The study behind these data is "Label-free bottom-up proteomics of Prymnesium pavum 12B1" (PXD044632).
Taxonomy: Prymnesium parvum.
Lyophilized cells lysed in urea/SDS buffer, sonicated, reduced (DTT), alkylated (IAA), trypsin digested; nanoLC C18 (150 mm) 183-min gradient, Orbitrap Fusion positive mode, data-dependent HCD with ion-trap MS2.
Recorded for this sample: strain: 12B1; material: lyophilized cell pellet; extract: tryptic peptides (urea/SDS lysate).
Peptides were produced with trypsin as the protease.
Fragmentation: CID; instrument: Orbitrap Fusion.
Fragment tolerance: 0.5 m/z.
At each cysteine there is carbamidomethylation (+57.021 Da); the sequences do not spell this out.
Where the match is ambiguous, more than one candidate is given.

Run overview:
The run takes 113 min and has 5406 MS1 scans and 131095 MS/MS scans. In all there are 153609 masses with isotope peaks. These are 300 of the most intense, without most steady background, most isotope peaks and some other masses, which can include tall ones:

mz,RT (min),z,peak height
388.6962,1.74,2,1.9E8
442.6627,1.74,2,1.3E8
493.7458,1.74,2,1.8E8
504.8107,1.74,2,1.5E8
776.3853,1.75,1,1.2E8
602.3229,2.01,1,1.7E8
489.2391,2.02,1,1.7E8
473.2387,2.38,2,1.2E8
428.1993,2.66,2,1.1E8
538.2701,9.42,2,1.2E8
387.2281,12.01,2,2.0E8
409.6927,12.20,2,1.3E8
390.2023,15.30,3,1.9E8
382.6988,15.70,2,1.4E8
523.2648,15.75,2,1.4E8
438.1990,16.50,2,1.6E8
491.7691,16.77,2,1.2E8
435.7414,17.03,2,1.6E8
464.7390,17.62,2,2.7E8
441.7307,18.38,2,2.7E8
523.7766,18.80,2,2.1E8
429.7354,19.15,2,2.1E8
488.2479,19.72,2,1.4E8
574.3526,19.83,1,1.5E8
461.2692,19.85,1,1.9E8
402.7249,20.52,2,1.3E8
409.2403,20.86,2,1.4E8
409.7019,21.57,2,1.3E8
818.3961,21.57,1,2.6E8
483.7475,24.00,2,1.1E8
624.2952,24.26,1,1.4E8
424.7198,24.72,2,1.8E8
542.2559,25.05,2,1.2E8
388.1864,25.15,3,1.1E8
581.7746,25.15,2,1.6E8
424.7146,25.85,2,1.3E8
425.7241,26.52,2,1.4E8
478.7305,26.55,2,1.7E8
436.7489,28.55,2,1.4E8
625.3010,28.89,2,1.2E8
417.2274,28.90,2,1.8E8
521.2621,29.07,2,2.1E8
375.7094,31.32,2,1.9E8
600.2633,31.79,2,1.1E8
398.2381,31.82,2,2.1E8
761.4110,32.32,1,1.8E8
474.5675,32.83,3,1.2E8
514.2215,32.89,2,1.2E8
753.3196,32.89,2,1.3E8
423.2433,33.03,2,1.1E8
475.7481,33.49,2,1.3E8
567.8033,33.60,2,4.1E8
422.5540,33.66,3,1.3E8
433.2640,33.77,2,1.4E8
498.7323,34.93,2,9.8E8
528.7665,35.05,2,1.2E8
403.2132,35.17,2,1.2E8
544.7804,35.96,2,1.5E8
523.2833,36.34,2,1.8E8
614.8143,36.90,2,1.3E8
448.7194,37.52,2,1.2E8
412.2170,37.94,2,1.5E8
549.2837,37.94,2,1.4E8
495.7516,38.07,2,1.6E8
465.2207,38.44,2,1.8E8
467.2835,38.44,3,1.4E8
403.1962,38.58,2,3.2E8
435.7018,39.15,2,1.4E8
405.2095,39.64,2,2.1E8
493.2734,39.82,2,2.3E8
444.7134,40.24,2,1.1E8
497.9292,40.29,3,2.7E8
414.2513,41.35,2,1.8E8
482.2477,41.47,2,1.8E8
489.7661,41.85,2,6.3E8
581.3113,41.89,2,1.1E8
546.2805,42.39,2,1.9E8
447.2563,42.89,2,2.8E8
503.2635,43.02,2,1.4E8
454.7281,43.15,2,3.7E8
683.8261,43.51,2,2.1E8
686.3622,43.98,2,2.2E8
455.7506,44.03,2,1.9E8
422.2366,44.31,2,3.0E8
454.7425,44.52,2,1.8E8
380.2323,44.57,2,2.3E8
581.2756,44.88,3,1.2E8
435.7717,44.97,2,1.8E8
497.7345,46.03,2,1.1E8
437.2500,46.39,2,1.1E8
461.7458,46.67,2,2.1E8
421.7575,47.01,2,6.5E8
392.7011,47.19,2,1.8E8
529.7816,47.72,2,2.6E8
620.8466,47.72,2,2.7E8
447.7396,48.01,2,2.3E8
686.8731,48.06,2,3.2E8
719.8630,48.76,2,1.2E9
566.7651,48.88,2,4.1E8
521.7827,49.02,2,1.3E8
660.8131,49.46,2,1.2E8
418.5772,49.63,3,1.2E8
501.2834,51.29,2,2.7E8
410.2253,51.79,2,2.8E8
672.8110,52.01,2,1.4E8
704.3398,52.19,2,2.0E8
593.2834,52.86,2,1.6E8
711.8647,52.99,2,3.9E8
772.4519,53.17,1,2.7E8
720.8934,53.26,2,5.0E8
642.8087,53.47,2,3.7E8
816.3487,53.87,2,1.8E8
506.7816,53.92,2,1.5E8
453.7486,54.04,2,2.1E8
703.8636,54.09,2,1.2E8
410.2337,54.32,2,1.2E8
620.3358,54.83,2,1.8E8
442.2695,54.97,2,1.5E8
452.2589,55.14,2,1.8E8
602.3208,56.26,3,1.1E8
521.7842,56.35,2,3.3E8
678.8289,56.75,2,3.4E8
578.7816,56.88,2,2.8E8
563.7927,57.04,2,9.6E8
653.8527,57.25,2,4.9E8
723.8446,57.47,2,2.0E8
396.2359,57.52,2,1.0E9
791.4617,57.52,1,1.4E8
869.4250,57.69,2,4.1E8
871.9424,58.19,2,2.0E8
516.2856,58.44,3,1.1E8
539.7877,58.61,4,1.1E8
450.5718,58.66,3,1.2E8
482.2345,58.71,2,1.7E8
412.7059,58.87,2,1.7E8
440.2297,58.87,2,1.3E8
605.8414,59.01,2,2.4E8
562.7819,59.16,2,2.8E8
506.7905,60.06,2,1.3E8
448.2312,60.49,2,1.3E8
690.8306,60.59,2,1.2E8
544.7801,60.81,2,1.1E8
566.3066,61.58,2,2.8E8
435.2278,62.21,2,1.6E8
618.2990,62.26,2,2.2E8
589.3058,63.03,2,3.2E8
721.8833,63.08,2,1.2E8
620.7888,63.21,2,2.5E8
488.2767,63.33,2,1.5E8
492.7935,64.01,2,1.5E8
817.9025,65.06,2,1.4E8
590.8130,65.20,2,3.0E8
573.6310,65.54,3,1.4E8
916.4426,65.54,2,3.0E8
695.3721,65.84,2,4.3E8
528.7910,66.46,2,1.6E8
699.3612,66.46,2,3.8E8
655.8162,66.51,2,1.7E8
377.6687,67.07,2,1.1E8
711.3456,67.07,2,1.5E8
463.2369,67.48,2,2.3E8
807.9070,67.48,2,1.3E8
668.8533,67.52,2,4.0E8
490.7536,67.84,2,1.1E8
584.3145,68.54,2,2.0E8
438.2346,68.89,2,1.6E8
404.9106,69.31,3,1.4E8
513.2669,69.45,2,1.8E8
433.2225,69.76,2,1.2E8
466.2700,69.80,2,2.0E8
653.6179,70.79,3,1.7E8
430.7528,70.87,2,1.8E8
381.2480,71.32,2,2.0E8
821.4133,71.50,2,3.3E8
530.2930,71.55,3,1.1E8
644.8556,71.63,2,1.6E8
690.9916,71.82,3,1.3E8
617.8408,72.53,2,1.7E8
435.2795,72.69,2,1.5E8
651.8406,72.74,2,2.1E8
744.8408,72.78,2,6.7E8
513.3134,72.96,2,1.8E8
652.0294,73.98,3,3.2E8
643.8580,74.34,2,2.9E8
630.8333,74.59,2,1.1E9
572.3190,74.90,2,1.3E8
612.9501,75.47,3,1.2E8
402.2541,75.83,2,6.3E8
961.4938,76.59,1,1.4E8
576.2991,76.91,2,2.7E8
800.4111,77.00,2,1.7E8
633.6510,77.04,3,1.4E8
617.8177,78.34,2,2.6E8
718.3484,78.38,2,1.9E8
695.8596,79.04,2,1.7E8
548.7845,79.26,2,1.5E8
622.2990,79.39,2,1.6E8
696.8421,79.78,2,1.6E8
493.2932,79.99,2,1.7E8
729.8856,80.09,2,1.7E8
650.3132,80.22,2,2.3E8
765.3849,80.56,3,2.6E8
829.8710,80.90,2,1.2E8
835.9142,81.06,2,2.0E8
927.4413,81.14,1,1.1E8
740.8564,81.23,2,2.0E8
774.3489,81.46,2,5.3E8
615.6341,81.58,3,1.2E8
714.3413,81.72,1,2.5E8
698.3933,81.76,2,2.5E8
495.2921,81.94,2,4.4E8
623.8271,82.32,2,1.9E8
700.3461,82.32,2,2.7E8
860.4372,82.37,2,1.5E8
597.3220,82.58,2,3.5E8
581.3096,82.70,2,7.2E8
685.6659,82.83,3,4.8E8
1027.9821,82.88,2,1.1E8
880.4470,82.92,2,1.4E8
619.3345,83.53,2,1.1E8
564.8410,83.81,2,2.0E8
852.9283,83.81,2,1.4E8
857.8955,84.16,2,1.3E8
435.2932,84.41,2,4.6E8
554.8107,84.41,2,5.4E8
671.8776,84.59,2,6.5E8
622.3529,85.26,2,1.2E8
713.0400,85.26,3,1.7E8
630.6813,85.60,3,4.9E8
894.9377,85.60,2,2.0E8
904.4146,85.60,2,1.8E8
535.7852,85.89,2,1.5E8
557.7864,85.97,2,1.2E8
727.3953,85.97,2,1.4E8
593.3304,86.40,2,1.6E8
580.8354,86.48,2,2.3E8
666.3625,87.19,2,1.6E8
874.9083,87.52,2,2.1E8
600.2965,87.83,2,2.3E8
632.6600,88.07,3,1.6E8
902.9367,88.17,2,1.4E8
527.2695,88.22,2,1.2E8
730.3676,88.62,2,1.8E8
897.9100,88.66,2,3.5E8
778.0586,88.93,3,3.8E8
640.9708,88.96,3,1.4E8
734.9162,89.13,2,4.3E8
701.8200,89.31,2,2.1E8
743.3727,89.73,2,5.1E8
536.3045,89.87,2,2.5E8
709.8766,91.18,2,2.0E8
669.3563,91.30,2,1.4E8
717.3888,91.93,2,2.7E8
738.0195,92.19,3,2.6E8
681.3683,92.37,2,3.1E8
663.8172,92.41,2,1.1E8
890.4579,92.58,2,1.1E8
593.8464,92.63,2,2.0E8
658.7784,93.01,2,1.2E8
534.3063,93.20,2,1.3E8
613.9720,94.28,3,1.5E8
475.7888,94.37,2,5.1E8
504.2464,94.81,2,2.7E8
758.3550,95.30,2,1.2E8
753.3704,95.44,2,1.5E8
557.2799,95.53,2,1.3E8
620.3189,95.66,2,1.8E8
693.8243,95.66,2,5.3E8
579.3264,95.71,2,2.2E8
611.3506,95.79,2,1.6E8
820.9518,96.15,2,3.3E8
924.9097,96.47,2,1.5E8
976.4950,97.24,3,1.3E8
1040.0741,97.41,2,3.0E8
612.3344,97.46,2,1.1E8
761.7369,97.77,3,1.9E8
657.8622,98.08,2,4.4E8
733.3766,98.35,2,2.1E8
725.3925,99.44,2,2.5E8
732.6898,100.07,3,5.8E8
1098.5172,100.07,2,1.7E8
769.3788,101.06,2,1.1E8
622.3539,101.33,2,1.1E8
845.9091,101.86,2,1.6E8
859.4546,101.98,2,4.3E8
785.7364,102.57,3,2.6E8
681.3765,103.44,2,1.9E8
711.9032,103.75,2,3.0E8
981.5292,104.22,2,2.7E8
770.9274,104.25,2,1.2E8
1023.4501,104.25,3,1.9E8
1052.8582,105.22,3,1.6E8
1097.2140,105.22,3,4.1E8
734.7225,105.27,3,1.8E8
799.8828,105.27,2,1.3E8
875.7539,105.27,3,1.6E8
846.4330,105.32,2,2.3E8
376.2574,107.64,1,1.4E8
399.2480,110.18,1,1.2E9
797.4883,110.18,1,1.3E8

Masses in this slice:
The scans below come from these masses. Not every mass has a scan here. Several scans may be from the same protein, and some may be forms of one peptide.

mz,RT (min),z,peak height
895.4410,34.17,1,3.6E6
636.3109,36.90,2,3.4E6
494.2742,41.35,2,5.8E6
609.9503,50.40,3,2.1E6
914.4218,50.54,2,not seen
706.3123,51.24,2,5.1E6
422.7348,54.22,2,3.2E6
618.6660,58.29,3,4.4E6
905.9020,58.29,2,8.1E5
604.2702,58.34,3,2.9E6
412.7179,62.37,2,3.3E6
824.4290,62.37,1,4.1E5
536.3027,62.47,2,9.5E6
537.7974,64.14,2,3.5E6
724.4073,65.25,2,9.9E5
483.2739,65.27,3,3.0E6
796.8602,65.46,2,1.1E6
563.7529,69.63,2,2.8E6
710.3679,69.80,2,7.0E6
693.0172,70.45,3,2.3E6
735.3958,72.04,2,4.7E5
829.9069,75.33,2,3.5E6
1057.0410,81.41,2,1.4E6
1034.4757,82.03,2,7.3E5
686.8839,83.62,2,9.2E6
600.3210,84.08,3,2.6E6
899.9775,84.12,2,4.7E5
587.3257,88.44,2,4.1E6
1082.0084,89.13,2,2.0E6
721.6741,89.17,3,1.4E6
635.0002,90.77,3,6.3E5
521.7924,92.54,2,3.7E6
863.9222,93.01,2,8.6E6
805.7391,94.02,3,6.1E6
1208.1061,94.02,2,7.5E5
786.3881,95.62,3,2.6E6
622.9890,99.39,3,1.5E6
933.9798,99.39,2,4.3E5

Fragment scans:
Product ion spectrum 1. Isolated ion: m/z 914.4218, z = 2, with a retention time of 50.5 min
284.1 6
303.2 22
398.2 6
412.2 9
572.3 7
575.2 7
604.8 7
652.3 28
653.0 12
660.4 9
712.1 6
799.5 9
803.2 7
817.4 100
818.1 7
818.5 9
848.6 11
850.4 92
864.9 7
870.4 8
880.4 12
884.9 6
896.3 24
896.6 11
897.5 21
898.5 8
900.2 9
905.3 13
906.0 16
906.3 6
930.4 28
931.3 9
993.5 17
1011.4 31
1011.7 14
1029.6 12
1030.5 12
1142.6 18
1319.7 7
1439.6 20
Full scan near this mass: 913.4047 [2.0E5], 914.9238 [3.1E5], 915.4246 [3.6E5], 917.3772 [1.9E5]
Assignment: EATSCHLVIPAQECGR - 0.90
From: Rab GDP dissociation inhibitor (AB1Y20_003888, A0AB34J913)
Peak assignments:
- 817.4: y_7
- 930.4: y_8
- 1029.6: y_9
- 1142.6: y_10
- 572.3: y_10(2+)
- 1439.6: y_12
- 850.4: y_15(2+)
- 799.5: b_7
- 1011.4: b_9
- 284.1: b_3-H2O
- 880.4: b_8-H2O
- 993.5: b_9-H2O
- 870.4: a_8
- 905.3: parent-H2O(2+)
- 931.3: y_8 M+1

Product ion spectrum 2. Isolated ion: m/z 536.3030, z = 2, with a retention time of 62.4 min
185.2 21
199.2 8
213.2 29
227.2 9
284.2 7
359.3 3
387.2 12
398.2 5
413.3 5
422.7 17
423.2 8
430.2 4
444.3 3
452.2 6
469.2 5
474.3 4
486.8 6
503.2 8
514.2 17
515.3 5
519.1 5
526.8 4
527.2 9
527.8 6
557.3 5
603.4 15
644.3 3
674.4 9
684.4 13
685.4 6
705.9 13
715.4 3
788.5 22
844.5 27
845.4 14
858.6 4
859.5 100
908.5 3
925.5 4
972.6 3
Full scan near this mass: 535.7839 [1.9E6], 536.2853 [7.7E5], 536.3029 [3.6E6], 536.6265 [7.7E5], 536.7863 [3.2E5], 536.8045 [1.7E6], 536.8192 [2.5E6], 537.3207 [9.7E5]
Assignment: VLANAEDVLK - 0.99
From: Rab GDP dissociation inhibitor (AB1Y20_003888, A0AB34J913)
Peak assignments:
- 359.3: y_3
- 474.3: y_4
- 603.4: y_5
- 674.4: y_6
- 788.5: y_7
- 859.5: y_8
- 430.2: y_8(2+)
- 972.6: y_9
- 486.8: y_9(2+)
- 213.2: b_2
- 284.2: b_3
- 398.2: b_4
- 469.2: b_5
- 925.5: b_9
- 452.2: b_5-NH3
- 908.5: b_9-NH3
- 185.2: a_2
- 527.2: parent-H2O(2+)

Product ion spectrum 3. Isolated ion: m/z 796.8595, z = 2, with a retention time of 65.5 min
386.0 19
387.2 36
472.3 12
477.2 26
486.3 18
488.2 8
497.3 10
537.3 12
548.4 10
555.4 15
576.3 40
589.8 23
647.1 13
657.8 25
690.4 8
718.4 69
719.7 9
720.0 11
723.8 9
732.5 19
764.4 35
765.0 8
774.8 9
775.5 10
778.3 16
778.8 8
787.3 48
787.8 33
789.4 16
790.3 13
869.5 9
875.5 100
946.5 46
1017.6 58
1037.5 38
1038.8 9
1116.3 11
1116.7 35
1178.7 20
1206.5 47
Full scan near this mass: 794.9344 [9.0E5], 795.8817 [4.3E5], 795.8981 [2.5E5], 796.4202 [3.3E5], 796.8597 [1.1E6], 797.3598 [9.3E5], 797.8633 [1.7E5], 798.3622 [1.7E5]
Assignment: CGCVVAAPEYVPDR - 0.99
From: Rab GDP dissociation inhibitor (AB1Y20_003888, A0AB34J913)
Peak assignments:
- 387.2: y_3
- 486.3: y_4
- 778.3: y_6
- 875.5: y_7
- 946.5: y_8
- 1017.6: y_9
- 1116.7: y_10
- 477.2: b_4
- 576.3: b_5
- 718.4: b_7
- 1206.5: b_11
- 548.4: a_5
- 690.4: a_7
- 787.8: parent-H2O(2+)

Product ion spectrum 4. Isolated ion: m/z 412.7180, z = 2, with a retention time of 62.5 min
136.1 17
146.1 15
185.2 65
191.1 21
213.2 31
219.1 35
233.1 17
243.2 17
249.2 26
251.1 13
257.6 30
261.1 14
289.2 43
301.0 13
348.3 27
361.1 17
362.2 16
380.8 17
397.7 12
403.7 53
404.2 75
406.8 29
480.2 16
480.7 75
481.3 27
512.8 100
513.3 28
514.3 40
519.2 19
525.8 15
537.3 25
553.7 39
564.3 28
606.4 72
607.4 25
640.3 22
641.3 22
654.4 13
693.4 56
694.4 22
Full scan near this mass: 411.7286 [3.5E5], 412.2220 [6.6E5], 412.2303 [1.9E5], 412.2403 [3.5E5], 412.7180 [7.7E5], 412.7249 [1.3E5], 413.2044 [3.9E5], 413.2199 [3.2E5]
Assignment: MSAAGFLK - 0.85
From: Rab GDP dissociation inhibitor (AB1Y20_003888, A0AB34J913)
Peak assignments:
- 606.4: y_6
- 693.4: y_7
- 219.1: b_2
- 361.1: b_4
- 243.2: y_2-NH3
- 191.1: a_2
- 403.7: parent-H2O(2+)
- 607.4: y_6 M+1
- 694.4: y_7 M+1

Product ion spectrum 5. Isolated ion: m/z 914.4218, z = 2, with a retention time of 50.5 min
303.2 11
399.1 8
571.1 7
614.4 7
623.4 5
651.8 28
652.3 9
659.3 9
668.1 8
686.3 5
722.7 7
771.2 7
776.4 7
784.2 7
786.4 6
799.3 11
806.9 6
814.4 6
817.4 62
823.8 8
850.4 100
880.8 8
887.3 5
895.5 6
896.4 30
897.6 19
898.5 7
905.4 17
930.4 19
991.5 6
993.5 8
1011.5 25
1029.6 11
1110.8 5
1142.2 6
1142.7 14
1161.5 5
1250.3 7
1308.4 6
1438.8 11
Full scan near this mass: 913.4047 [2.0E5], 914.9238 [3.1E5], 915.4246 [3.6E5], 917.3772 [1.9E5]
The same precursor as scan 1 and at about the same time. Shared peaks include that scan's b_7, b_9, y_7, y_8, y_9, y_10 and y_15(2+).
Assignment: EATSCHLVIPAQECGR - 0.90
From: Rab GDP dissociation inhibitor (AB1Y20_003888, A0AB34J913)
Peak assignments:
- 817.4: y_7
- 930.4: y_8
- 1029.6: y_9
- 1142.7: y_10
- 814.4: y_14(2+)
- 850.4: y_15(2+)
- 686.3: b_6
- 799.3: b_7
- 1011.5: b_9
- 668.1: b_6-H2O
- 993.5: b_9-H2O
- 1161.5: b_11-H2O
- 771.2: a_7
- 905.4: parent-H2O(2+)

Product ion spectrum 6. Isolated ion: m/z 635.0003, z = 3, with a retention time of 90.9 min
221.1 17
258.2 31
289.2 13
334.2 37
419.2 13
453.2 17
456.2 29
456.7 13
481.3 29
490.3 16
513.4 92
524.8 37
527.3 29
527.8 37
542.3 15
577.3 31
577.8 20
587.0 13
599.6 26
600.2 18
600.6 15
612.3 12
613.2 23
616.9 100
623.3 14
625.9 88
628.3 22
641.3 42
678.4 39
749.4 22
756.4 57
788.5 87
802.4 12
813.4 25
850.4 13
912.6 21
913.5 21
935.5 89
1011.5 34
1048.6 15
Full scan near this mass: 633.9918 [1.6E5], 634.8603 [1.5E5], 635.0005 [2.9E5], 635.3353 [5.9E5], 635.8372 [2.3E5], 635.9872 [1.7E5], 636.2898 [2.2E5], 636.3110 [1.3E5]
Assignment: GKPVTLCTLLAATSADER - 0.90
From: Uncharacterized protein (AB1Y20_023197, A0AB34JER7)
Peak assignments:
- 419.2: y_3
- 490.3: y_4
- 577.3: y_5
- 289.2: y_5(2+)
- 678.4: y_6
- 749.4: y_7
- 756.4: b_7
- 542.3: b_10(2+)
- 577.8: b_11(2+)
- 613.2: b_12(2+)
- 850.4: y_16-H2O(2+)

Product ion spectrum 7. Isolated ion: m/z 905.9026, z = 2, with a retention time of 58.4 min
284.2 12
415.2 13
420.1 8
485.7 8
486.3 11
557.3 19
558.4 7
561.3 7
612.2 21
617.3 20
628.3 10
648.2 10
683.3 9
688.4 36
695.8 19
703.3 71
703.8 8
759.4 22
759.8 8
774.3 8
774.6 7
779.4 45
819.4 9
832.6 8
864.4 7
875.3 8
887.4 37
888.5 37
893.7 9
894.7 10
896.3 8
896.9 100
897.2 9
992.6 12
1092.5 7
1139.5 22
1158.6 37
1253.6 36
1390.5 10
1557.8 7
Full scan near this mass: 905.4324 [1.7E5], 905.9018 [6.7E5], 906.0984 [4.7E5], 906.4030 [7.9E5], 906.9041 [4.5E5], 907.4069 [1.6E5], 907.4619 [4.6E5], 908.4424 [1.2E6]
Assignment: EYQHNFCLASEGVEK - 0.99
From: Uncharacterized protein (AB1Y20_023197, A0AB34JER7)
Peak assignments:
- 561.3: y_5
- 648.2: y_6
- 992.6: y_9
- 1139.5: y_10
- 1253.6: y_11
- 1390.5: y_12
- 695.8: y_12(2+)
- 819.4: b_6
- 1092.5: b_8
- 415.2: y_4-NH3
- 896.9: parent-H2O(2+)

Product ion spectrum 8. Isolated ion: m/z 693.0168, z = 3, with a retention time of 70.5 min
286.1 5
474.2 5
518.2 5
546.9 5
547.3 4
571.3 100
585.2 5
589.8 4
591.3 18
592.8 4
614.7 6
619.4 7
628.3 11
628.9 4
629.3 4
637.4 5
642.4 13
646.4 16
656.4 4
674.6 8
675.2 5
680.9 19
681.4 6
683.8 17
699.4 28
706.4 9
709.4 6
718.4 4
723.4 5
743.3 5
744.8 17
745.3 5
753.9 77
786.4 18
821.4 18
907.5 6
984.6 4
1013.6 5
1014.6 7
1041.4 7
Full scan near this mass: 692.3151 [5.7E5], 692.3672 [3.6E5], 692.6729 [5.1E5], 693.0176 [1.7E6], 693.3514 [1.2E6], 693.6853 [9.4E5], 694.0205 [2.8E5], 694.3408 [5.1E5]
Assignment: HINSIASPATADLSGAPPMAR - 0.90
From: Uncharacterized protein (AB1Y20_023197, A0AB34JER7)
Peak assignments:
- 474.2: y_4
- 571.3: y_5
- 286.1: y_5(2+)
- 642.4: y_6
- 699.4: y_7
- 786.4: y_8
- 1014.6: y_10
- 723.4: b_7
- 589.8: b_12(2+)
- 646.4: b_13(2+)
- 718.4: b_15(2+)
- 753.9: b_16(2+)
- 547.3: b_5-H2O
- 619.4: b_6-NH3
- 706.4: b_7-NH3
- 637.4: b_13-H2O(2+)
- 680.9: b_14-H2O(2+)
- 709.4: b_15-H2O(2+)
- 744.8: b_16-H2O(2+)
- 907.5: b_19-H2O(2+)

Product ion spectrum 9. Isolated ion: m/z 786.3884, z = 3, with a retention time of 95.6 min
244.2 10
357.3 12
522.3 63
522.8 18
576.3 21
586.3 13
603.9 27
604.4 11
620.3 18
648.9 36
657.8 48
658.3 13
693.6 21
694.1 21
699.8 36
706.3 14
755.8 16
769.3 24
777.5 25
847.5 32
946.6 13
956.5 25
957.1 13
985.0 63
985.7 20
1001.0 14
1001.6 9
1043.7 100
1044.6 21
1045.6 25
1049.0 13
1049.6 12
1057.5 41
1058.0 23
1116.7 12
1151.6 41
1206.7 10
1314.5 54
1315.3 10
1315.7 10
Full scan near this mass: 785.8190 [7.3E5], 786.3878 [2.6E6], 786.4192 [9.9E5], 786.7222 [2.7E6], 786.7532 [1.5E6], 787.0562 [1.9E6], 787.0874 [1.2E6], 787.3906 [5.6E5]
Assignment: TFSHMTSPYVYPVGGFGTALPK - 0.90
From: Rab GDP dissociation inhibitor (AB1Y20_003888, A0AB34J913)
Peak assignments:
- 244.2: y_2
- 357.3: y_3
- 847.5: y_9
- 946.6: y_10
- 1043.7: y_11
- 522.3: y_11(2+)
- 1206.7: y_12
- 603.9: y_12(2+)
- 1151.6: b_10
- 1314.5: b_11
- 657.8: b_11(2+)
- 706.3: b_12(2+)
- 755.8: b_13(2+)
- 1001.0: b_19(2+)
- 1057.5: b_20(2+)
- 648.9: b_11-H2O(2+)
- 956.5: b_18-H2O(2+)
- 576.3: b_10(2+) or a_5
- 586.3: y_6 or b_5-H2O
- 1044.6: y_11 M+1

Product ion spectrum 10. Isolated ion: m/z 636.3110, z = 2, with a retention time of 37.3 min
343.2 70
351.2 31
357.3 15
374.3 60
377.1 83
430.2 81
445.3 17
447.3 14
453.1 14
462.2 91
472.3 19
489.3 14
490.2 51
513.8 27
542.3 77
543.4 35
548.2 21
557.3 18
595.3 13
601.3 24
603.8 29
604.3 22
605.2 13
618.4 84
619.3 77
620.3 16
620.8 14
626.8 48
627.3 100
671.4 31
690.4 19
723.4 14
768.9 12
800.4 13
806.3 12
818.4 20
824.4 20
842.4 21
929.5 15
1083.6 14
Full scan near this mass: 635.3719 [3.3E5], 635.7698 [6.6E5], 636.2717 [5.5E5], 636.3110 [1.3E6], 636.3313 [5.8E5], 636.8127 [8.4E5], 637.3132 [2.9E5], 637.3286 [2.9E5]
Assignment: TSGPEEQLSPAR - 0.99
From: Rab GDP dissociation inhibitor (AB1Y20_003888, A0AB34J913)
Peak assignments:
- 430.2: y_4
- 543.4: y_5
- 671.4: y_6
- 800.4: y_7
- 513.8: y_9(2+)
- 1083.6: y_10
- 542.3: y_10(2+)
- 472.3: b_5
- 601.3: b_6
- 842.4: b_8
- 824.4: b_8-H2O
- 343.2: y_3 or b_4
- 929.5: b_9 or y_8
- 627.3: parent-H2O(2+)

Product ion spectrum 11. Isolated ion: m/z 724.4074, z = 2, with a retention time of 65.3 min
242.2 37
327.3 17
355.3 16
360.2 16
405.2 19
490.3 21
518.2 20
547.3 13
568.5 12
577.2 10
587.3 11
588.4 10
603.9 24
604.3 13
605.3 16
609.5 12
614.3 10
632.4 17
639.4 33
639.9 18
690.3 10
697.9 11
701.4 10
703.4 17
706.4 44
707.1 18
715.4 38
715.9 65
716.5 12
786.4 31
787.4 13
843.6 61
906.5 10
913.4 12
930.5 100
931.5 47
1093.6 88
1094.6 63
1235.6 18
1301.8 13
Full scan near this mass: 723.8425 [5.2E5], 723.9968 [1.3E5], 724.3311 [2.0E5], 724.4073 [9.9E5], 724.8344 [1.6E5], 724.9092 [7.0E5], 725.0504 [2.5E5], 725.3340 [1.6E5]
Assignment: GLALYSGPTAELKK - 0.99
From: Rab GDP dissociation inhibitor (AB1Y20_003888, A0AB34J913)
Peak assignments:
- 588.4: y_5
- 786.4: y_7
- 843.6: y_8
- 930.5: y_9
- 1093.6: y_10
- 547.3: y_10(2+)
- 603.9: y_11(2+)
- 639.4: y_12(2+)
- 242.2: b_3
- 355.3: b_4
- 518.2: b_5
- 605.3: b_6
- 1301.8: b_13
- 587.3: b_6-H2O
- 327.3: a_4
- 490.3: a_5
- 715.4: parent-H2O(2+)
- 787.4: y_7 M+1
- 1094.6: y_10 M+1

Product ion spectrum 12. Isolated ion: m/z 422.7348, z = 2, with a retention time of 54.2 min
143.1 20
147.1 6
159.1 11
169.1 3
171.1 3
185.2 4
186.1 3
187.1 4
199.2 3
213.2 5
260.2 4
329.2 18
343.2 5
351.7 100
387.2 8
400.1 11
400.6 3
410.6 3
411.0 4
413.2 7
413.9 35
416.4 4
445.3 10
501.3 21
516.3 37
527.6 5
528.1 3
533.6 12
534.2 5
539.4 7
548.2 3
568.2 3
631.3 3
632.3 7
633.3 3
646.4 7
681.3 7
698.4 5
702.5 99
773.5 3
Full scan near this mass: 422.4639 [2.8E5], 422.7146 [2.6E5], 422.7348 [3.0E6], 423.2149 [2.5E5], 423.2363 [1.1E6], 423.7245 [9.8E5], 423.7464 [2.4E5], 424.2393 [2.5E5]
Assignment: AAWANALK - 0.99
From: Uncharacterized protein (AB1Y20_023197, A0AB34JER7)
Peak assignments:
- 147.1: y_1
- 260.2: y_2
- 445.3: y_4
- 516.3: y_5
- 702.5: y_6
- 351.7: y_6(2+)
- 773.5: y_7
- 387.2: y_7(2+)
- 143.1: b_2
- 329.2: b_3
- 400.1: b_4
- 698.4: b_7
- 681.3: b_7-NH3
- 413.9: parent-H2O(2+)
- 159.1: imm(W)

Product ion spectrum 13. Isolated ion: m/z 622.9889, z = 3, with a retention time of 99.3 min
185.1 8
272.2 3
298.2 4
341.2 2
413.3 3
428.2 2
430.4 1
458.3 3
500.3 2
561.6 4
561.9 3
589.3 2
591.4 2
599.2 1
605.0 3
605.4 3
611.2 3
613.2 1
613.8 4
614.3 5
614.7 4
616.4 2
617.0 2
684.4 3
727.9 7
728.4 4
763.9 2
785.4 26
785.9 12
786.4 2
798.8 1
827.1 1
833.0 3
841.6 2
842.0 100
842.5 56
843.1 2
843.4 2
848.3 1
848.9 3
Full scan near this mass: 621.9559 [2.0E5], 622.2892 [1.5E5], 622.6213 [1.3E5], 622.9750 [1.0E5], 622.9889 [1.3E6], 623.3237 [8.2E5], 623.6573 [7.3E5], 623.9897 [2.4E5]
Assignment: AILDSMGLTYADALEKR - 0.90
From: Uncharacterized protein (AB1Y20_023197, A0AB34JER7)
Peak assignments:
- 684.4: y_12(2+)
- 727.9: y_13(2+)
- 842.0: y_15(2+)
- 185.1: b_2
- 298.2: b_3
- 413.3: b_4
- 833.0: y_15-H2O(2+)
- 785.4: y_14(2+) or y_7-NH3

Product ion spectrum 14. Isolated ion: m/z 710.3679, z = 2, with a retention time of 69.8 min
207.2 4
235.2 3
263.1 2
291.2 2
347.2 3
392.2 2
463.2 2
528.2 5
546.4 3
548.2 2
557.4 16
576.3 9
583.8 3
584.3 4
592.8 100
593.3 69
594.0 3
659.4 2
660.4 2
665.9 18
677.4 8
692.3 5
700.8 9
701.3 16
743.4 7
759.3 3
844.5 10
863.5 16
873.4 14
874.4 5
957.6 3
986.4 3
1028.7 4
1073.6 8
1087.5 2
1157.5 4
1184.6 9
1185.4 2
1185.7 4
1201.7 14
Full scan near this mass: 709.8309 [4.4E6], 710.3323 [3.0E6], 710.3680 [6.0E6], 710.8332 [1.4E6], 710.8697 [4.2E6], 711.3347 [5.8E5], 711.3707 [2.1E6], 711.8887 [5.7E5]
Assignment: VYEAITGEPLKEA - 0.99
From: Rab GDP dissociation inhibitor (AB1Y20_003888, A0AB34J913)
Peak assignments:
- 347.2: y_3
- 557.4: y_5
- 743.4: y_7
- 844.5: y_8
- 957.6: y_9
- 1028.7: y_10
- 1157.5: y_11
- 263.1: b_2
- 392.2: b_3
- 463.2: b_4
- 576.3: b_5
- 677.4: b_6
- 863.5: b_8
- 1073.6: b_10
- 1201.7: b_11
- 665.9: b_12(2+)
- 659.4: b_6-H2O
- 1184.6: b_11-NH3
- 235.2: a_2
- 548.2: a_5
- 701.3: parent-H2O(2+)
- 1185.4: b_11-NH3 M+1

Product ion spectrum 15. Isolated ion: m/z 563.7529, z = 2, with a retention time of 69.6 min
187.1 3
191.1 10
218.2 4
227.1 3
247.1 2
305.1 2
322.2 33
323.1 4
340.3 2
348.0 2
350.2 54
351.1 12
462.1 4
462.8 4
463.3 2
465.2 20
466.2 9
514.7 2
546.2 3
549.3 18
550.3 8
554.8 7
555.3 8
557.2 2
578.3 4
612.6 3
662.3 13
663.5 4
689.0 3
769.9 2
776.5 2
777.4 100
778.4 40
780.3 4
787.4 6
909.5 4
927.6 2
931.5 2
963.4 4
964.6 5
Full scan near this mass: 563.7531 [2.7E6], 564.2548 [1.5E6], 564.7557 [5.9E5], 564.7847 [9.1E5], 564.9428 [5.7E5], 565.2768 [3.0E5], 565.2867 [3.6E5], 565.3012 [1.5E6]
Assignment: YWDLSDEAK - 0.99
From: Rab GDP dissociation inhibitor (AB1Y20_003888, A0AB34J913)
Peak assignments:
- 218.2: y_2
- 462.1: y_4
- 549.3: y_5
- 662.3: y_6
- 777.4: y_7
- 963.4: y_8
- 350.2: b_2
- 465.2: b_3
- 578.3: b_4
- 780.3: b_6
- 909.5: b_7
- 322.2: a_2
- 554.8: parent-H2O(2+)
- 351.1: b_2 M+1
- 663.5: y_6 M+1
- 778.4: y_7 M+1

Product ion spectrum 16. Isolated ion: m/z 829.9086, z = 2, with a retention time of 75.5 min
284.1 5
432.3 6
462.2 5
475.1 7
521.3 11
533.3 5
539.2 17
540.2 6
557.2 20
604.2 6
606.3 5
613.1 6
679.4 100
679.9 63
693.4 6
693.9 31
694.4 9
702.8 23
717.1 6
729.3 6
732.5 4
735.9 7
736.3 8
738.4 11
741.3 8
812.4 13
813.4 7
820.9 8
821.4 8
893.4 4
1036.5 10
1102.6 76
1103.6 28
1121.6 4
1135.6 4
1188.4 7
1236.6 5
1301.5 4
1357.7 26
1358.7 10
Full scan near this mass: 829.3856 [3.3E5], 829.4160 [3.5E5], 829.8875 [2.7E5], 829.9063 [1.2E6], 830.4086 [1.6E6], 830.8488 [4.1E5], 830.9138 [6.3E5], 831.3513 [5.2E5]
Assignment: STIPSAPSWQAAAESR - 0.99
From: Rab GDP dissociation inhibitor (AB1Y20_003888, A0AB34J913)
Peak assignments:
- 462.2: y_4
- 533.3: y_5
- 604.2: y_6
- 732.5: y_7
- 1102.6: y_10
- 1357.7: y_13
- 679.4: y_13(2+)
- 736.3: y_14(2+)
- 557.2: b_6
- 741.3: b_8
- 284.1: b_3-H2O
- 539.2: b_6-H2O
- 820.9: parent-H2O(2+)
- 1103.6: y_10 M+1
- 1358.7: y_13 M+1

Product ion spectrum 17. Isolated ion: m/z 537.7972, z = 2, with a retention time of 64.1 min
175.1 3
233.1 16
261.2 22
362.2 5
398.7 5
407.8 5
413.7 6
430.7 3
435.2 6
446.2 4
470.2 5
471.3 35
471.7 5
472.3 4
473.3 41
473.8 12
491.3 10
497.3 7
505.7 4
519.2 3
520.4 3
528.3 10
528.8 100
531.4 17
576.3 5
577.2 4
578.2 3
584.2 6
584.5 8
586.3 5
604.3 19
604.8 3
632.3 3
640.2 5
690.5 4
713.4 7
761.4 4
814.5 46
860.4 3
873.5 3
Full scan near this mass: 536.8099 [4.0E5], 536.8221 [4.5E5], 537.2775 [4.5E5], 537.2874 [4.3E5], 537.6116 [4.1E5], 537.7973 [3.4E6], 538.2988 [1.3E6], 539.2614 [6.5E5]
Assignment: IFTELPQAR - 0.99
From: Tyrosine--tRNA ligase (AB1Y20_001405, A0AB34K7N4)
Peak assignments:
- 175.1: y_1
- 471.3: y_4
- 713.4: y_6
- 814.5: y_7
- 407.8: y_7(2+)
- 261.2: b_2
- 362.2: b_3
- 491.3: b_4
- 604.3: b_5
- 473.3: b_4-H2O
- 586.3: b_5-H2O
- 233.1: a_2
- 576.3: a_5
- 528.8: parent-H2O(2+)

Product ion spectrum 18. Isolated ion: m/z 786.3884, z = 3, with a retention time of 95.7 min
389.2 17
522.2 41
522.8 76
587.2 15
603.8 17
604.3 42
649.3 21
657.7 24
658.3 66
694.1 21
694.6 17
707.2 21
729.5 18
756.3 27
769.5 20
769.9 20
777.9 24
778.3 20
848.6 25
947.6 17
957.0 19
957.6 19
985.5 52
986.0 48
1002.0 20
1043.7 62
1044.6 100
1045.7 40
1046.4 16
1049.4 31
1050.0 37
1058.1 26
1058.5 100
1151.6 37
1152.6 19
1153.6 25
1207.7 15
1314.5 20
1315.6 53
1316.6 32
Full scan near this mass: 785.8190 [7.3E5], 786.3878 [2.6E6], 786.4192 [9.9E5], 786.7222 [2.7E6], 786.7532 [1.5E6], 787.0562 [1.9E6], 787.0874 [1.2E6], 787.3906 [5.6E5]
Same precursor as scan 9 and at about the same time. Shared peaks include that scan's b_10, b_11, b_11(2+), y_11, y_11(2+) and y_12(2+).
Assignment: TFSHMTSPYVYPVGGFGTALPK - 0.60
From: Rab GDP dissociation inhibitor (AB1Y20_003888, A0AB34J913), if the peptide is right
Peak assignments:
- 1043.7: y_11
- 522.8: y_11(2+)
- 603.8: y_12(2+)
- 604.3: b_5
- 1151.6: b_10
- 1314.5: b_11
- 658.3: b_11(2+)
- 756.3: b_13(2+)
- 1152.6: b_10 M+1

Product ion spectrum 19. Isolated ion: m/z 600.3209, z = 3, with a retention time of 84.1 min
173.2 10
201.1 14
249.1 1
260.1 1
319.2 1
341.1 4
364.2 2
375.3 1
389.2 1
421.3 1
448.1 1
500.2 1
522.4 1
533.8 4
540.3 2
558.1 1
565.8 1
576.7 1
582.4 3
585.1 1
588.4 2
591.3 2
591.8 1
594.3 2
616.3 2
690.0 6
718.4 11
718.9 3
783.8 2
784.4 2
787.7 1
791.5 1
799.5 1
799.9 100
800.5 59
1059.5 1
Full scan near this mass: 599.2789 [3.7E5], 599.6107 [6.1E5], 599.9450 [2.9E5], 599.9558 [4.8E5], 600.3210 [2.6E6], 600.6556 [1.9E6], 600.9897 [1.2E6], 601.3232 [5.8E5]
Assignment: TVYGFTAPLLTTSDGKK - 0.90
From: Tyrosine--tRNA ligase (AB1Y20_001405, A0AB34K7N4)
Peak assignments:
- 616.3: y_12(2+)
- 690.0: y_13(2+)
- 799.9: y_15(2+)
- 533.8: y_15(3+)
- 201.1: b_2
- 173.2: a_2
- 718.4: y_14(2+) or y_7-H2O

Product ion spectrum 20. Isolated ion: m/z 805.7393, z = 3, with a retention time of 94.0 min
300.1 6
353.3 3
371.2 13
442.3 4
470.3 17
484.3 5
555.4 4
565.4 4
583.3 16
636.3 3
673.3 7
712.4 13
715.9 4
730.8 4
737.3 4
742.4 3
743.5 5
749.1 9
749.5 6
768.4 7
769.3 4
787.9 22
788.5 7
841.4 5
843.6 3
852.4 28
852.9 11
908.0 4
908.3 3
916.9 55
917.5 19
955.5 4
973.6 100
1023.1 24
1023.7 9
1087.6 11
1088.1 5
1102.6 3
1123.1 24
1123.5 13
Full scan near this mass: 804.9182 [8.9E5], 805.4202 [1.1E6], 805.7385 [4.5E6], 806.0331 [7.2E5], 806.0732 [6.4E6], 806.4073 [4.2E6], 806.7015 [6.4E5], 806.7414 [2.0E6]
Assignment: AVAEVLEENDGYQLLDRPIDR - 0.99
From: Rab GDP dissociation inhibitor (AB1Y20_003888, A0AB34J913)
Peak assignments:
- 673.3: y_11(2+)
- 787.9: y_13(2+)
- 852.4: y_14(2+)
- 916.9: y_15(2+)
- 973.6: y_16(2+)
- 1023.1: y_17(2+)
- 1087.6: y_18(2+)
- 1123.1: y_19(2+)
- 749.1: y_19(3+)
- 371.2: b_4
- 470.3: b_5
- 583.3: b_6
- 712.4: b_7
- 841.4: b_8
- 955.5: b_9
- 843.6: y_14-H2O(2+)
- 908.0: y_15-H2O(2+)
- 353.3: b_4-H2O
- 565.4: b_6-H2O

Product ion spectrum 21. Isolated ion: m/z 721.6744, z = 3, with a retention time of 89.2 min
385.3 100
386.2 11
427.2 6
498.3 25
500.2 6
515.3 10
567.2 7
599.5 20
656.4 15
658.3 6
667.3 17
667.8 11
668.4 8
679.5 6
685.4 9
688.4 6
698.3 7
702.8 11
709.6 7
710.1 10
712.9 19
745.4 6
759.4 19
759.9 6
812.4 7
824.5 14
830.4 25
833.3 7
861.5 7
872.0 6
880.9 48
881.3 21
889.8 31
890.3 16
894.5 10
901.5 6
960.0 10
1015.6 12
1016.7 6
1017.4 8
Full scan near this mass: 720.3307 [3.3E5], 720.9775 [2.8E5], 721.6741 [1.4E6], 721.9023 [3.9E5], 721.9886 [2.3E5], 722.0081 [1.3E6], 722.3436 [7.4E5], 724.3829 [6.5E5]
Assignment: EQEQSSQSLMNAACTLPLR - 0.99
From: Uncharacterized protein (AB1Y20_023197, A0AB34JER7)
Peak assignments:
- 385.3: y_3
- 498.3: y_4
- 599.5: y_5
- 759.4: y_6
- 830.4: y_7
- 901.5: y_8
- 1015.6: y_9
- 515.3: b_4
- 1017.4: b_9
- 667.3: b_12(2+)
- 702.8: b_13(2+)
- 833.3: b_15(2+)
- 889.8: b_16(2+)
- 812.4: y_7-H2O
- 658.3: b_12-H2O(2+)
- 824.5: b_15-H2O(2+)
- 880.9: b_16-H2O(2+)
- 386.2: y_3 M+1
- 1016.7: y_9 M+1

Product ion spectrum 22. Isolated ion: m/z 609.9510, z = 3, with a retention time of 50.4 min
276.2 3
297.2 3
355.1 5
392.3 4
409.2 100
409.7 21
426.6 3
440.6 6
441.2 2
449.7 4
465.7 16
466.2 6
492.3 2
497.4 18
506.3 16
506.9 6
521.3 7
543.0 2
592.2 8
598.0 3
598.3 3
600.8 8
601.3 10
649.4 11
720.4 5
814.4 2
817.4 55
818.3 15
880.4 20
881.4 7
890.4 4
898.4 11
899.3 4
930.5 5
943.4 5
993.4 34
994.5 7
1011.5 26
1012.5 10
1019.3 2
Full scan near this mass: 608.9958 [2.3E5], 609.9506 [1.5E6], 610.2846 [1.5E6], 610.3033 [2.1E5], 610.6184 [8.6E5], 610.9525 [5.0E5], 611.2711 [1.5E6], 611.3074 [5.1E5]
The same neutral mass as scan 1, at another charge and at about the same time. The peaks in common include scan 1's b_9, y_7 and y_8.
Assignment: EATSCHLVIPAQECGR - 0.90
From: Rab GDP dissociation inhibitor (AB1Y20_003888, A0AB34J913)
Peak assignments:
- 392.3: y_3
- 521.3: y_4
- 649.4: y_5
- 817.4: y_7
- 409.2: y_7(2+)
- 930.5: y_8
- 465.7: y_8(2+)
- 814.4: y_14(2+)
- 898.4: b_8
- 449.7: b_8(2+)
- 1011.5: b_9
- 880.4: b_8-H2O
- 993.4: b_9-H2O
- 497.4: b_9-H2O(2+)
- 506.3: b_9(2+) or y_9-H2O(2+)
- 818.3: y_7 M+1
- 881.4: b_8-H2O M+1
- 899.3: b_8 M+1
- 994.5: b_9-H2O M+1
- 1012.5: b_9 M+1

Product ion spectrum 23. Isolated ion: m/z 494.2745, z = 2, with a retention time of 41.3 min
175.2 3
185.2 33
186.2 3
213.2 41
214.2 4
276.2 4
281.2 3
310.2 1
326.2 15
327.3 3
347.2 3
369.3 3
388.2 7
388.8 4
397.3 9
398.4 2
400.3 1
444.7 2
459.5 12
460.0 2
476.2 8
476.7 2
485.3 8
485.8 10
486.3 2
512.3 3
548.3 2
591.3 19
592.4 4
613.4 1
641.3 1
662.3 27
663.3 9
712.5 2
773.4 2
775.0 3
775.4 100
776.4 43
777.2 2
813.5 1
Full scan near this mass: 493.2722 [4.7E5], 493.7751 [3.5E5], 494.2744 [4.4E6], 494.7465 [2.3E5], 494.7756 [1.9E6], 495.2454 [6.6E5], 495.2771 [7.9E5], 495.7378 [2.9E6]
Assignment: VILADEATR - 0.99
From: Tyrosine--tRNA ligase (AB1Y20_001405, A0AB34K7N4)
Peak assignments:
- 175.2: y_1
- 276.2: y_2
- 347.2: y_3
- 476.2: y_4
- 591.3: y_5
- 662.3: y_6
- 775.4: y_7
- 388.2: y_7(2+)
- 213.2: b_2
- 326.2: b_3
- 397.3: b_4
- 512.3: b_5
- 641.3: b_6
- 712.5: b_7
- 813.5: b_8
- 185.2: a_2
- 369.3: a_4
- 485.3: parent-H2O(2+)
- 398.4: b_4 M+1
- 592.4: y_5 M+1
- 663.3: y_6 M+1
- 776.4: y_7 M+1

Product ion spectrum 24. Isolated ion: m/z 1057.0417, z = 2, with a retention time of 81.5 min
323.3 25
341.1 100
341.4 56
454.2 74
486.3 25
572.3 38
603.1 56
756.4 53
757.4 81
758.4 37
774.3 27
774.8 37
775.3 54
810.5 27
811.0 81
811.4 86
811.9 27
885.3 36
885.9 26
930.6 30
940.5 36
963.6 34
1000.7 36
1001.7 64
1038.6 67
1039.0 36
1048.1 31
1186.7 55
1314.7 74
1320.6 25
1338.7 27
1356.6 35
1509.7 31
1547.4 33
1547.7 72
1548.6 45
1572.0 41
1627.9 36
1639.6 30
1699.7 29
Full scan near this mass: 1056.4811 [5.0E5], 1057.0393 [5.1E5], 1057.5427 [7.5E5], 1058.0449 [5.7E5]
Assignment: VGADAGAGSIQANASLNVEQLK - 0.90
From: Uncharacterized protein (AB1Y20_023197, A0AB34JER7)
Peak assignments:
- 930.6: y_8
- 1001.7: y_9
- 1186.7: y_11
- 1314.7: y_12
- 1572.0: y_15
- 1699.7: y_17
- 885.9: y_18(2+)
- 1048.1: parent-H2O(2+)

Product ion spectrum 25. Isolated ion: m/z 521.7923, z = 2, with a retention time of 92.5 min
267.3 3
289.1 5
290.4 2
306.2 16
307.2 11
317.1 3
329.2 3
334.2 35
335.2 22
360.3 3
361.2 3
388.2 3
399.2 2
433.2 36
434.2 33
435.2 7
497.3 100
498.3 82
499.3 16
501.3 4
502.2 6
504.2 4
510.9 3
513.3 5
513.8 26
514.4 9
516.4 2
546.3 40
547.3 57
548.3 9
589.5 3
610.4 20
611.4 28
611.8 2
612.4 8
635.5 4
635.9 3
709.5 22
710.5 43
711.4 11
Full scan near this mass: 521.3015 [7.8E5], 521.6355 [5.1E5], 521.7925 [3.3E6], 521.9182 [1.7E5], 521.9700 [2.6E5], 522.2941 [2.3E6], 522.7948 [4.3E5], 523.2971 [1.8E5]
Assignment: WFVLPAPGR - 0.98
From: Uncharacterized protein (AB1Y20_023197, A0AB34JER7)
Peak assignments:
- 329.2: y_3
- 497.3: y_5
- 610.4: y_6
- 709.5: y_7
- 334.2: b_2
- 433.2: b_3
- 546.3: b_4
- 306.2: a_2

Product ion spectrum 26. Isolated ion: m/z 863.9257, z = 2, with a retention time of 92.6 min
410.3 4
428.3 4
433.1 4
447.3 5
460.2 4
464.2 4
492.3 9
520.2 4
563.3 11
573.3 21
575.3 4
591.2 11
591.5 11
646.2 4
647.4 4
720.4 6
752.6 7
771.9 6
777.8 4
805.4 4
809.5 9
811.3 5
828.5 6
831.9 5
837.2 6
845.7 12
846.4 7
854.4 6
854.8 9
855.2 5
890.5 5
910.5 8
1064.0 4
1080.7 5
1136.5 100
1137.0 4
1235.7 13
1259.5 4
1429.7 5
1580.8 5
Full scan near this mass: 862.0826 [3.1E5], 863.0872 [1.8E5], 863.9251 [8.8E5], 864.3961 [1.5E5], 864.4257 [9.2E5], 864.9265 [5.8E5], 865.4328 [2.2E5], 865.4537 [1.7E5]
Assignment: AILDSM(ox)GLTYADALEK - 0.99
From: Uncharacterized protein (AB1Y20_023197, A0AB34JER7)
Peak assignments:
- 460.2: y_4
- 575.3: y_5
- 646.2: y_6
- 809.5: y_7
- 910.5: y_8
- 1080.7: y_10
- 1429.7: y_13
- 771.9: y_14(2+)
- 828.5: y_15(2+)
- 1580.8: b_15
- 890.5: a_9
- 854.8: parent-H2O(2+)

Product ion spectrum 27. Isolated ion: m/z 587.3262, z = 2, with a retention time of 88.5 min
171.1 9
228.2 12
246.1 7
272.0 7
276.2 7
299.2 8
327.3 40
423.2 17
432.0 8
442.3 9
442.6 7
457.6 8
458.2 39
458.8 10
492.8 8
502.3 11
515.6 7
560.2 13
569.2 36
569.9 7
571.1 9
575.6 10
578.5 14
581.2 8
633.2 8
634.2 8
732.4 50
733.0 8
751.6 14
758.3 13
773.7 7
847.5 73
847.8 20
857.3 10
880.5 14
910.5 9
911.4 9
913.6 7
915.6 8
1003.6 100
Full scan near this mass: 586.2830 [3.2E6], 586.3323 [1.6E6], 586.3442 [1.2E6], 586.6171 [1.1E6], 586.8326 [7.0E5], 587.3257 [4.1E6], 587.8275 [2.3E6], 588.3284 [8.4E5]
Assignment: AVGVDPLVEFK - 0.99
From: Uncharacterized protein (AB1Y20_012467, A0AB34ILE2)
Peak assignments:
- 423.2: y_3
- 732.4: y_6
- 847.5: y_7
- 1003.6: y_9
- 502.3: y_9(2+)
- 171.1: b_2
- 228.2: b_3
- 327.3: b_4
- 442.3: b_5
- 751.6: b_8
- 880.5: b_9
- 276.2: y_2-H2O
- 299.2: a_4
- 578.5: parent-H2O(2+)

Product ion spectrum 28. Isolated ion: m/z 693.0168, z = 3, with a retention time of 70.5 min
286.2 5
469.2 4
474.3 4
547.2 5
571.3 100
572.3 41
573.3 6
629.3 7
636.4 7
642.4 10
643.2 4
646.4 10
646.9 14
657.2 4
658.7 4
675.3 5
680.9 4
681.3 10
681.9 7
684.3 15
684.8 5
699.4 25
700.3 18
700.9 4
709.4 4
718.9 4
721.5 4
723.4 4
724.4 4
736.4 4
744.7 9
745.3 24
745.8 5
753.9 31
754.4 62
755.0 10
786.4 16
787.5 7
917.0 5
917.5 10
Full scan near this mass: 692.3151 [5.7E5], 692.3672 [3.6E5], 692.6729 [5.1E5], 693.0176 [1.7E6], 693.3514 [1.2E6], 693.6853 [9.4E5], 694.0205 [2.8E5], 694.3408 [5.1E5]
The same precursor as scan 8 and at about the same time. Shared peaks include that scan's b_13(2+), b_16(2+), y_4, y_5, y_5(2+), y_6, y_7 and y_8.
Assignment: HINSIASPATADLSGAPPMAR - 0.90
From: Uncharacterized protein (AB1Y20_023197, A0AB34JER7)
Peak assignments:
- 474.3: y_4
- 571.3: y_5
- 286.2: y_5(2+)
- 642.4: y_6
- 699.4: y_7
- 786.4: y_8
- 629.3: y_13(2+)
- 721.5: y_15(2+)
- 636.4: b_6
- 723.4: b_7
- 646.4: b_13(2+)
- 753.9: b_16(2+)
- 547.2: b_5-H2O
- 680.9: b_14-H2O(2+)
- 709.4: b_15-H2O(2+)
- 745.3: b_16-H2O(2+) or b_16-NH3(2+)
- 572.3: y_5 M+1
- 643.2: y_6 M+1
- 787.5: y_8 M+1

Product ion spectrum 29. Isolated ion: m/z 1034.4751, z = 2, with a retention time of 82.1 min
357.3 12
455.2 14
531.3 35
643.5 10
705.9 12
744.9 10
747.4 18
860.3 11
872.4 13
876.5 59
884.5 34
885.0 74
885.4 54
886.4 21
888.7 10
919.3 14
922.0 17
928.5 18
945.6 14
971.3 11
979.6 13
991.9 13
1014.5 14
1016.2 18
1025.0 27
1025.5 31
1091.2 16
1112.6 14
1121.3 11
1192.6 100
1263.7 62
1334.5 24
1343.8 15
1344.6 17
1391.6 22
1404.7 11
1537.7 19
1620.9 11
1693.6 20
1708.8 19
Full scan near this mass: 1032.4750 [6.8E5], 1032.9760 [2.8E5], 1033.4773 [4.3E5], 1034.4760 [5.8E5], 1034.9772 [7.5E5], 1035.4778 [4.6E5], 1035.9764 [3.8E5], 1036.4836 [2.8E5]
Assignment: IVFDDSGAACGVESEGVEVK - 0.99
From: Rab GDP dissociation inhibitor (AB1Y20_003888, A0AB34J913)
Peak assignments:
- 531.3: y_5
- 747.4: y_7
- 1192.6: y_11
- 1263.7: y_12
- 1391.6: y_14
- 1708.8: y_17
- 928.5: y_18(2+)
- 1537.7: b_15
- 1693.6: b_17
- 357.3: y_3-H2O
- 1014.5: y_10-H2O
- 876.5: y_8 or b_9
- 1025.5: parent-H2O(2+)

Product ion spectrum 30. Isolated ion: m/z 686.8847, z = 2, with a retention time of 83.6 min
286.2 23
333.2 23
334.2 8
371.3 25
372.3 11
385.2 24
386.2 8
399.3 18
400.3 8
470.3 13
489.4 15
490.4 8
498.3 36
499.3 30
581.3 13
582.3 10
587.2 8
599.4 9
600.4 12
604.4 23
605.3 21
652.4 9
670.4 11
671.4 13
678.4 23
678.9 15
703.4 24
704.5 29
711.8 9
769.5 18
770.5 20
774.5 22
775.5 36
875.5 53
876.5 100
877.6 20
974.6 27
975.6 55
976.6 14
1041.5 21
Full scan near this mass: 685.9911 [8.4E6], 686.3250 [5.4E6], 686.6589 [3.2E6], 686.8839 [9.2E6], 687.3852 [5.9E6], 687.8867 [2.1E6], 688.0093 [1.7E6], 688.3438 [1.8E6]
Assignment: IGDIVTAVDGVSVK - 0.99
From: Uncharacterized protein (AB1Y20_023197, A0AB34JER7)
Peak assignments:
- 333.2: y_3
- 489.4: y_5
- 604.4: y_6
- 703.4: y_7
- 774.5: y_8
- 875.5: y_9
- 974.6: y_10
- 286.2: b_3
- 399.3: b_4
- 498.3: b_5
- 599.4: b_6
- 670.4: b_7
- 769.5: b_8
- 587.2: y_6-NH3
- 581.3: b_6-H2O
- 652.4: b_7-H2O
- 371.3: a_4
- 470.3: a_5

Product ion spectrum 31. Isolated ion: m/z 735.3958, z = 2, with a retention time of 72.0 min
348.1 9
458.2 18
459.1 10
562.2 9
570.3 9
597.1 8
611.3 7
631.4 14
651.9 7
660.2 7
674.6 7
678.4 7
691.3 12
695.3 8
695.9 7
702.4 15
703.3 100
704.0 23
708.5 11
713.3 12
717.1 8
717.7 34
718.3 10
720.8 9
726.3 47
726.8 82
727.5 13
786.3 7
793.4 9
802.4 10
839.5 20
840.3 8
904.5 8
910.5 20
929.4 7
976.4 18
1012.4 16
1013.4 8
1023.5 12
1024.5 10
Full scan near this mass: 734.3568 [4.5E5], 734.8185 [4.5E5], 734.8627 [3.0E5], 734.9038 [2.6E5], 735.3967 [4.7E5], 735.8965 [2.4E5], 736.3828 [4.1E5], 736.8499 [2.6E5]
Assignment: LYAVLAHAPNLCK - 0.99
From: Rab GDP dissociation inhibitor (AB1Y20_003888, A0AB34J913)
Peak assignments:
- 702.4: y_6
- 910.5: y_8
- 1023.5: y_9
- 348.1: b_3
- 631.4: b_6 or y_5
- 839.5: y_7 or b_8
- 726.8: parent-H2O(2+)

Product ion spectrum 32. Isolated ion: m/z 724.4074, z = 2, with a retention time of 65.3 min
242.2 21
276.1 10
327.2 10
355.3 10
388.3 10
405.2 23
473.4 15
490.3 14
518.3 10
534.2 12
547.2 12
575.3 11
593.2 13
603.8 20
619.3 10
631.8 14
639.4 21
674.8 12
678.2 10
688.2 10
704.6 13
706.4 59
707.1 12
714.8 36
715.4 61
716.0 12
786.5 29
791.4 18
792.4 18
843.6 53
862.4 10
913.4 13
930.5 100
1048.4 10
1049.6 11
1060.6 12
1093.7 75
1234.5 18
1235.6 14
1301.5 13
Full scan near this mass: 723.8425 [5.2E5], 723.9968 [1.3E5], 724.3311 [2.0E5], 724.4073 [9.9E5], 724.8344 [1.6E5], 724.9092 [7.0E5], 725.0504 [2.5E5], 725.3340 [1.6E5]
The same precursor as scan 11 and at about the same time. Recurring here: scan 11's b_4, b_5, y_7, y_8, y_9, y_10, y_11(2+) and y_12(2+).
Assignment: GLALYSGPTAELKK - 0.99
From: Rab GDP dissociation inhibitor (AB1Y20_003888, A0AB34J913)
Peak assignments:
- 388.3: y_3
- 786.5: y_7
- 843.6: y_8
- 930.5: y_9
- 1093.7: y_10
- 603.8: y_11(2+)
- 639.4: y_12(2+)
- 242.2: b_3
- 355.3: b_4
- 518.3: b_5
- 1060.6: b_11
- 327.2: a_4
- 490.3: a_5
- 913.4: b_10-H2O or y_9-NH3
- 715.4: parent-H2O(2+)

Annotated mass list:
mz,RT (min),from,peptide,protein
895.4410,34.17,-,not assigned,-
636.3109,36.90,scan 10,TSGPEEQLSPAR,Rab GDP dissociation inhibitor (A0AB34J913)
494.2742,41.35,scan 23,VILADEATR,Tyrosine--tRNA ligase (A0AB34K7N4)
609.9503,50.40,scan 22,EATSCHLVIPAQECGR,Rab GDP dissociation inhibitor (A0AB34J913)
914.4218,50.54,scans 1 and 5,EATSCHLVIPAQECGR,Rab GDP dissociation inhibitor (A0AB34J913)
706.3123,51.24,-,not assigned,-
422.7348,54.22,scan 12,AAWANALK,Uncharacterized protein (A0AB34JER7)
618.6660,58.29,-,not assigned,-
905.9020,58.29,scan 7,EYQHNFCLASEGVEK,Uncharacterized protein (A0AB34JER7)
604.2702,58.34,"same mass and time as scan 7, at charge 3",EYQHNFCLASEGVEK,Uncharacterized protein (A0AB34JER7)
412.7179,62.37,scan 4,MSAAGFLK,Rab GDP dissociation inhibitor (A0AB34J913)
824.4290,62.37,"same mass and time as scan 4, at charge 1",MSAAGFLK,Rab GDP dissociation inhibitor (A0AB34J913)
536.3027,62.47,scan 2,VLANAEDVLK,Rab GDP dissociation inhibitor (A0AB34J913)
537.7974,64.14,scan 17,IFTELPQAR,Tyrosine--tRNA ligase (A0AB34K7N4)
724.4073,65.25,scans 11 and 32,GLALYSGPTAELKK,Rab GDP dissociation inhibitor (A0AB34J913)
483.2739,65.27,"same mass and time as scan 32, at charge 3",GLALYSGPTAELKK,Rab GDP dissociation inhibitor (A0AB34J913)
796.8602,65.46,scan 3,CGCVVAAPEYVPDR,Rab GDP dissociation inhibitor (A0AB34J913)
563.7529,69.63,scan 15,YWDLSDEAK,Rab GDP dissociation inhibitor (A0AB34J913)
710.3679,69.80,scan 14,VYEAITGEPLKEA,Rab GDP dissociation inhibitor (A0AB34J913)
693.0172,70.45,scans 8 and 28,HINSIASPATADLSGAPPMAR,Uncharacterized protein (A0AB34JER7)
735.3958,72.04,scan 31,LYAVLAHAPNLCK,Rab GDP dissociation inhibitor (A0AB34J913)
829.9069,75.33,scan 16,STIPSAPSWQAAAESR,Rab GDP dissociation inhibitor (A0AB34J913)
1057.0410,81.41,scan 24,VGADAGAGSIQANASLNVEQLK,Uncharacterized protein (A0AB34JER7)
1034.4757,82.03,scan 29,IVFDDSGAACGVESEGVEVK,Rab GDP dissociation inhibitor (A0AB34J913)
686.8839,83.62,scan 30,IGDIVTAVDGVSVK,Uncharacterized protein (A0AB34JER7)
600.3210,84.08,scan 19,TVYGFTAPLLTTSDGKK,Tyrosine--tRNA ligase (A0AB34K7N4)
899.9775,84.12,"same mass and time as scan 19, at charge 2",TVYGFTAPLLTTSDGKK,Tyrosine--tRNA ligase (A0AB34K7N4)
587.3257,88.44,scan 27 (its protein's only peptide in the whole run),AVGVDPLVEFK,Uncharacterized protein (A0AB34ILE2) (rests on one peptide)
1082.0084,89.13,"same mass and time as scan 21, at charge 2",EQEQSSQSLMNAACTLPLR,Uncharacterized protein (A0AB34JER7)
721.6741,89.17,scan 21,EQEQSSQSLMNAACTLPLR,Uncharacterized protein (A0AB34JER7)
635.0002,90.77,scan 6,GKPVTLCTLLAATSADER,Uncharacterized protein (A0AB34JER7)
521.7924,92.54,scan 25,WFVLPAPGR,Uncharacterized protein (A0AB34JER7)
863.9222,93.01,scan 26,AILDSM(ox)GLTYADALEK,Uncharacterized protein (A0AB34JER7)
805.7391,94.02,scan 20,AVAEVLEENDGYQLLDRPIDR,Rab GDP dissociation inhibitor (A0AB34J913)
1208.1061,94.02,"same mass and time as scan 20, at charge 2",AVAEVLEENDGYQLLDRPIDR,Rab GDP dissociation inhibitor (A0AB34J913)
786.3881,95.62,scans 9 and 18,TFSHMTSPYVYPVGGFGTALPK,Rab GDP dissociation inhibitor (A0AB34J913)
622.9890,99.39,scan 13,AILDSMGLTYADALEKR,Uncharacterized protein (A0AB34JER7)
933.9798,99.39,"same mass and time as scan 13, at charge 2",AILDSMGLTYADALEKR,Uncharacterized protein (A0AB34JER7)

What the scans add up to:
- Scans 1, 2, 3, 4, 5, 9, 10, 11, 14, 15, 16, 20, 22, 29, 31 and 32: 13 peptides of Rab GDP dissociation inhibitor (AB1Y20_003888, A0AB34J913). These scans cover residues 22-37, 88-99, 158-167, 212-228, 234-247, 266-342, 352-380 and 480-492 of its 492 residues. Scan 18 may belong here too.
- Scans 6, 7, 8, 12, 13, 21, 24, 25, 26, 28 and 30: 10 peptides of Uncharacterized protein (AB1Y20_023197, A0AB34JER7). These scans cover residues 1028-1041, 1128-1146, 1191-1198, 1233-1241, 1283-1315, 1328-1348, 1352-1373 and 1390-1406 of its 1416 residues.
- Scans 17, 19 and 23: 3 peptides of Tyrosine--tRNA ligase (AB1Y20_001405, A0AB34K7N4). These scans cover residues 278-294, 333-341 and 358-366 of its 480 residues.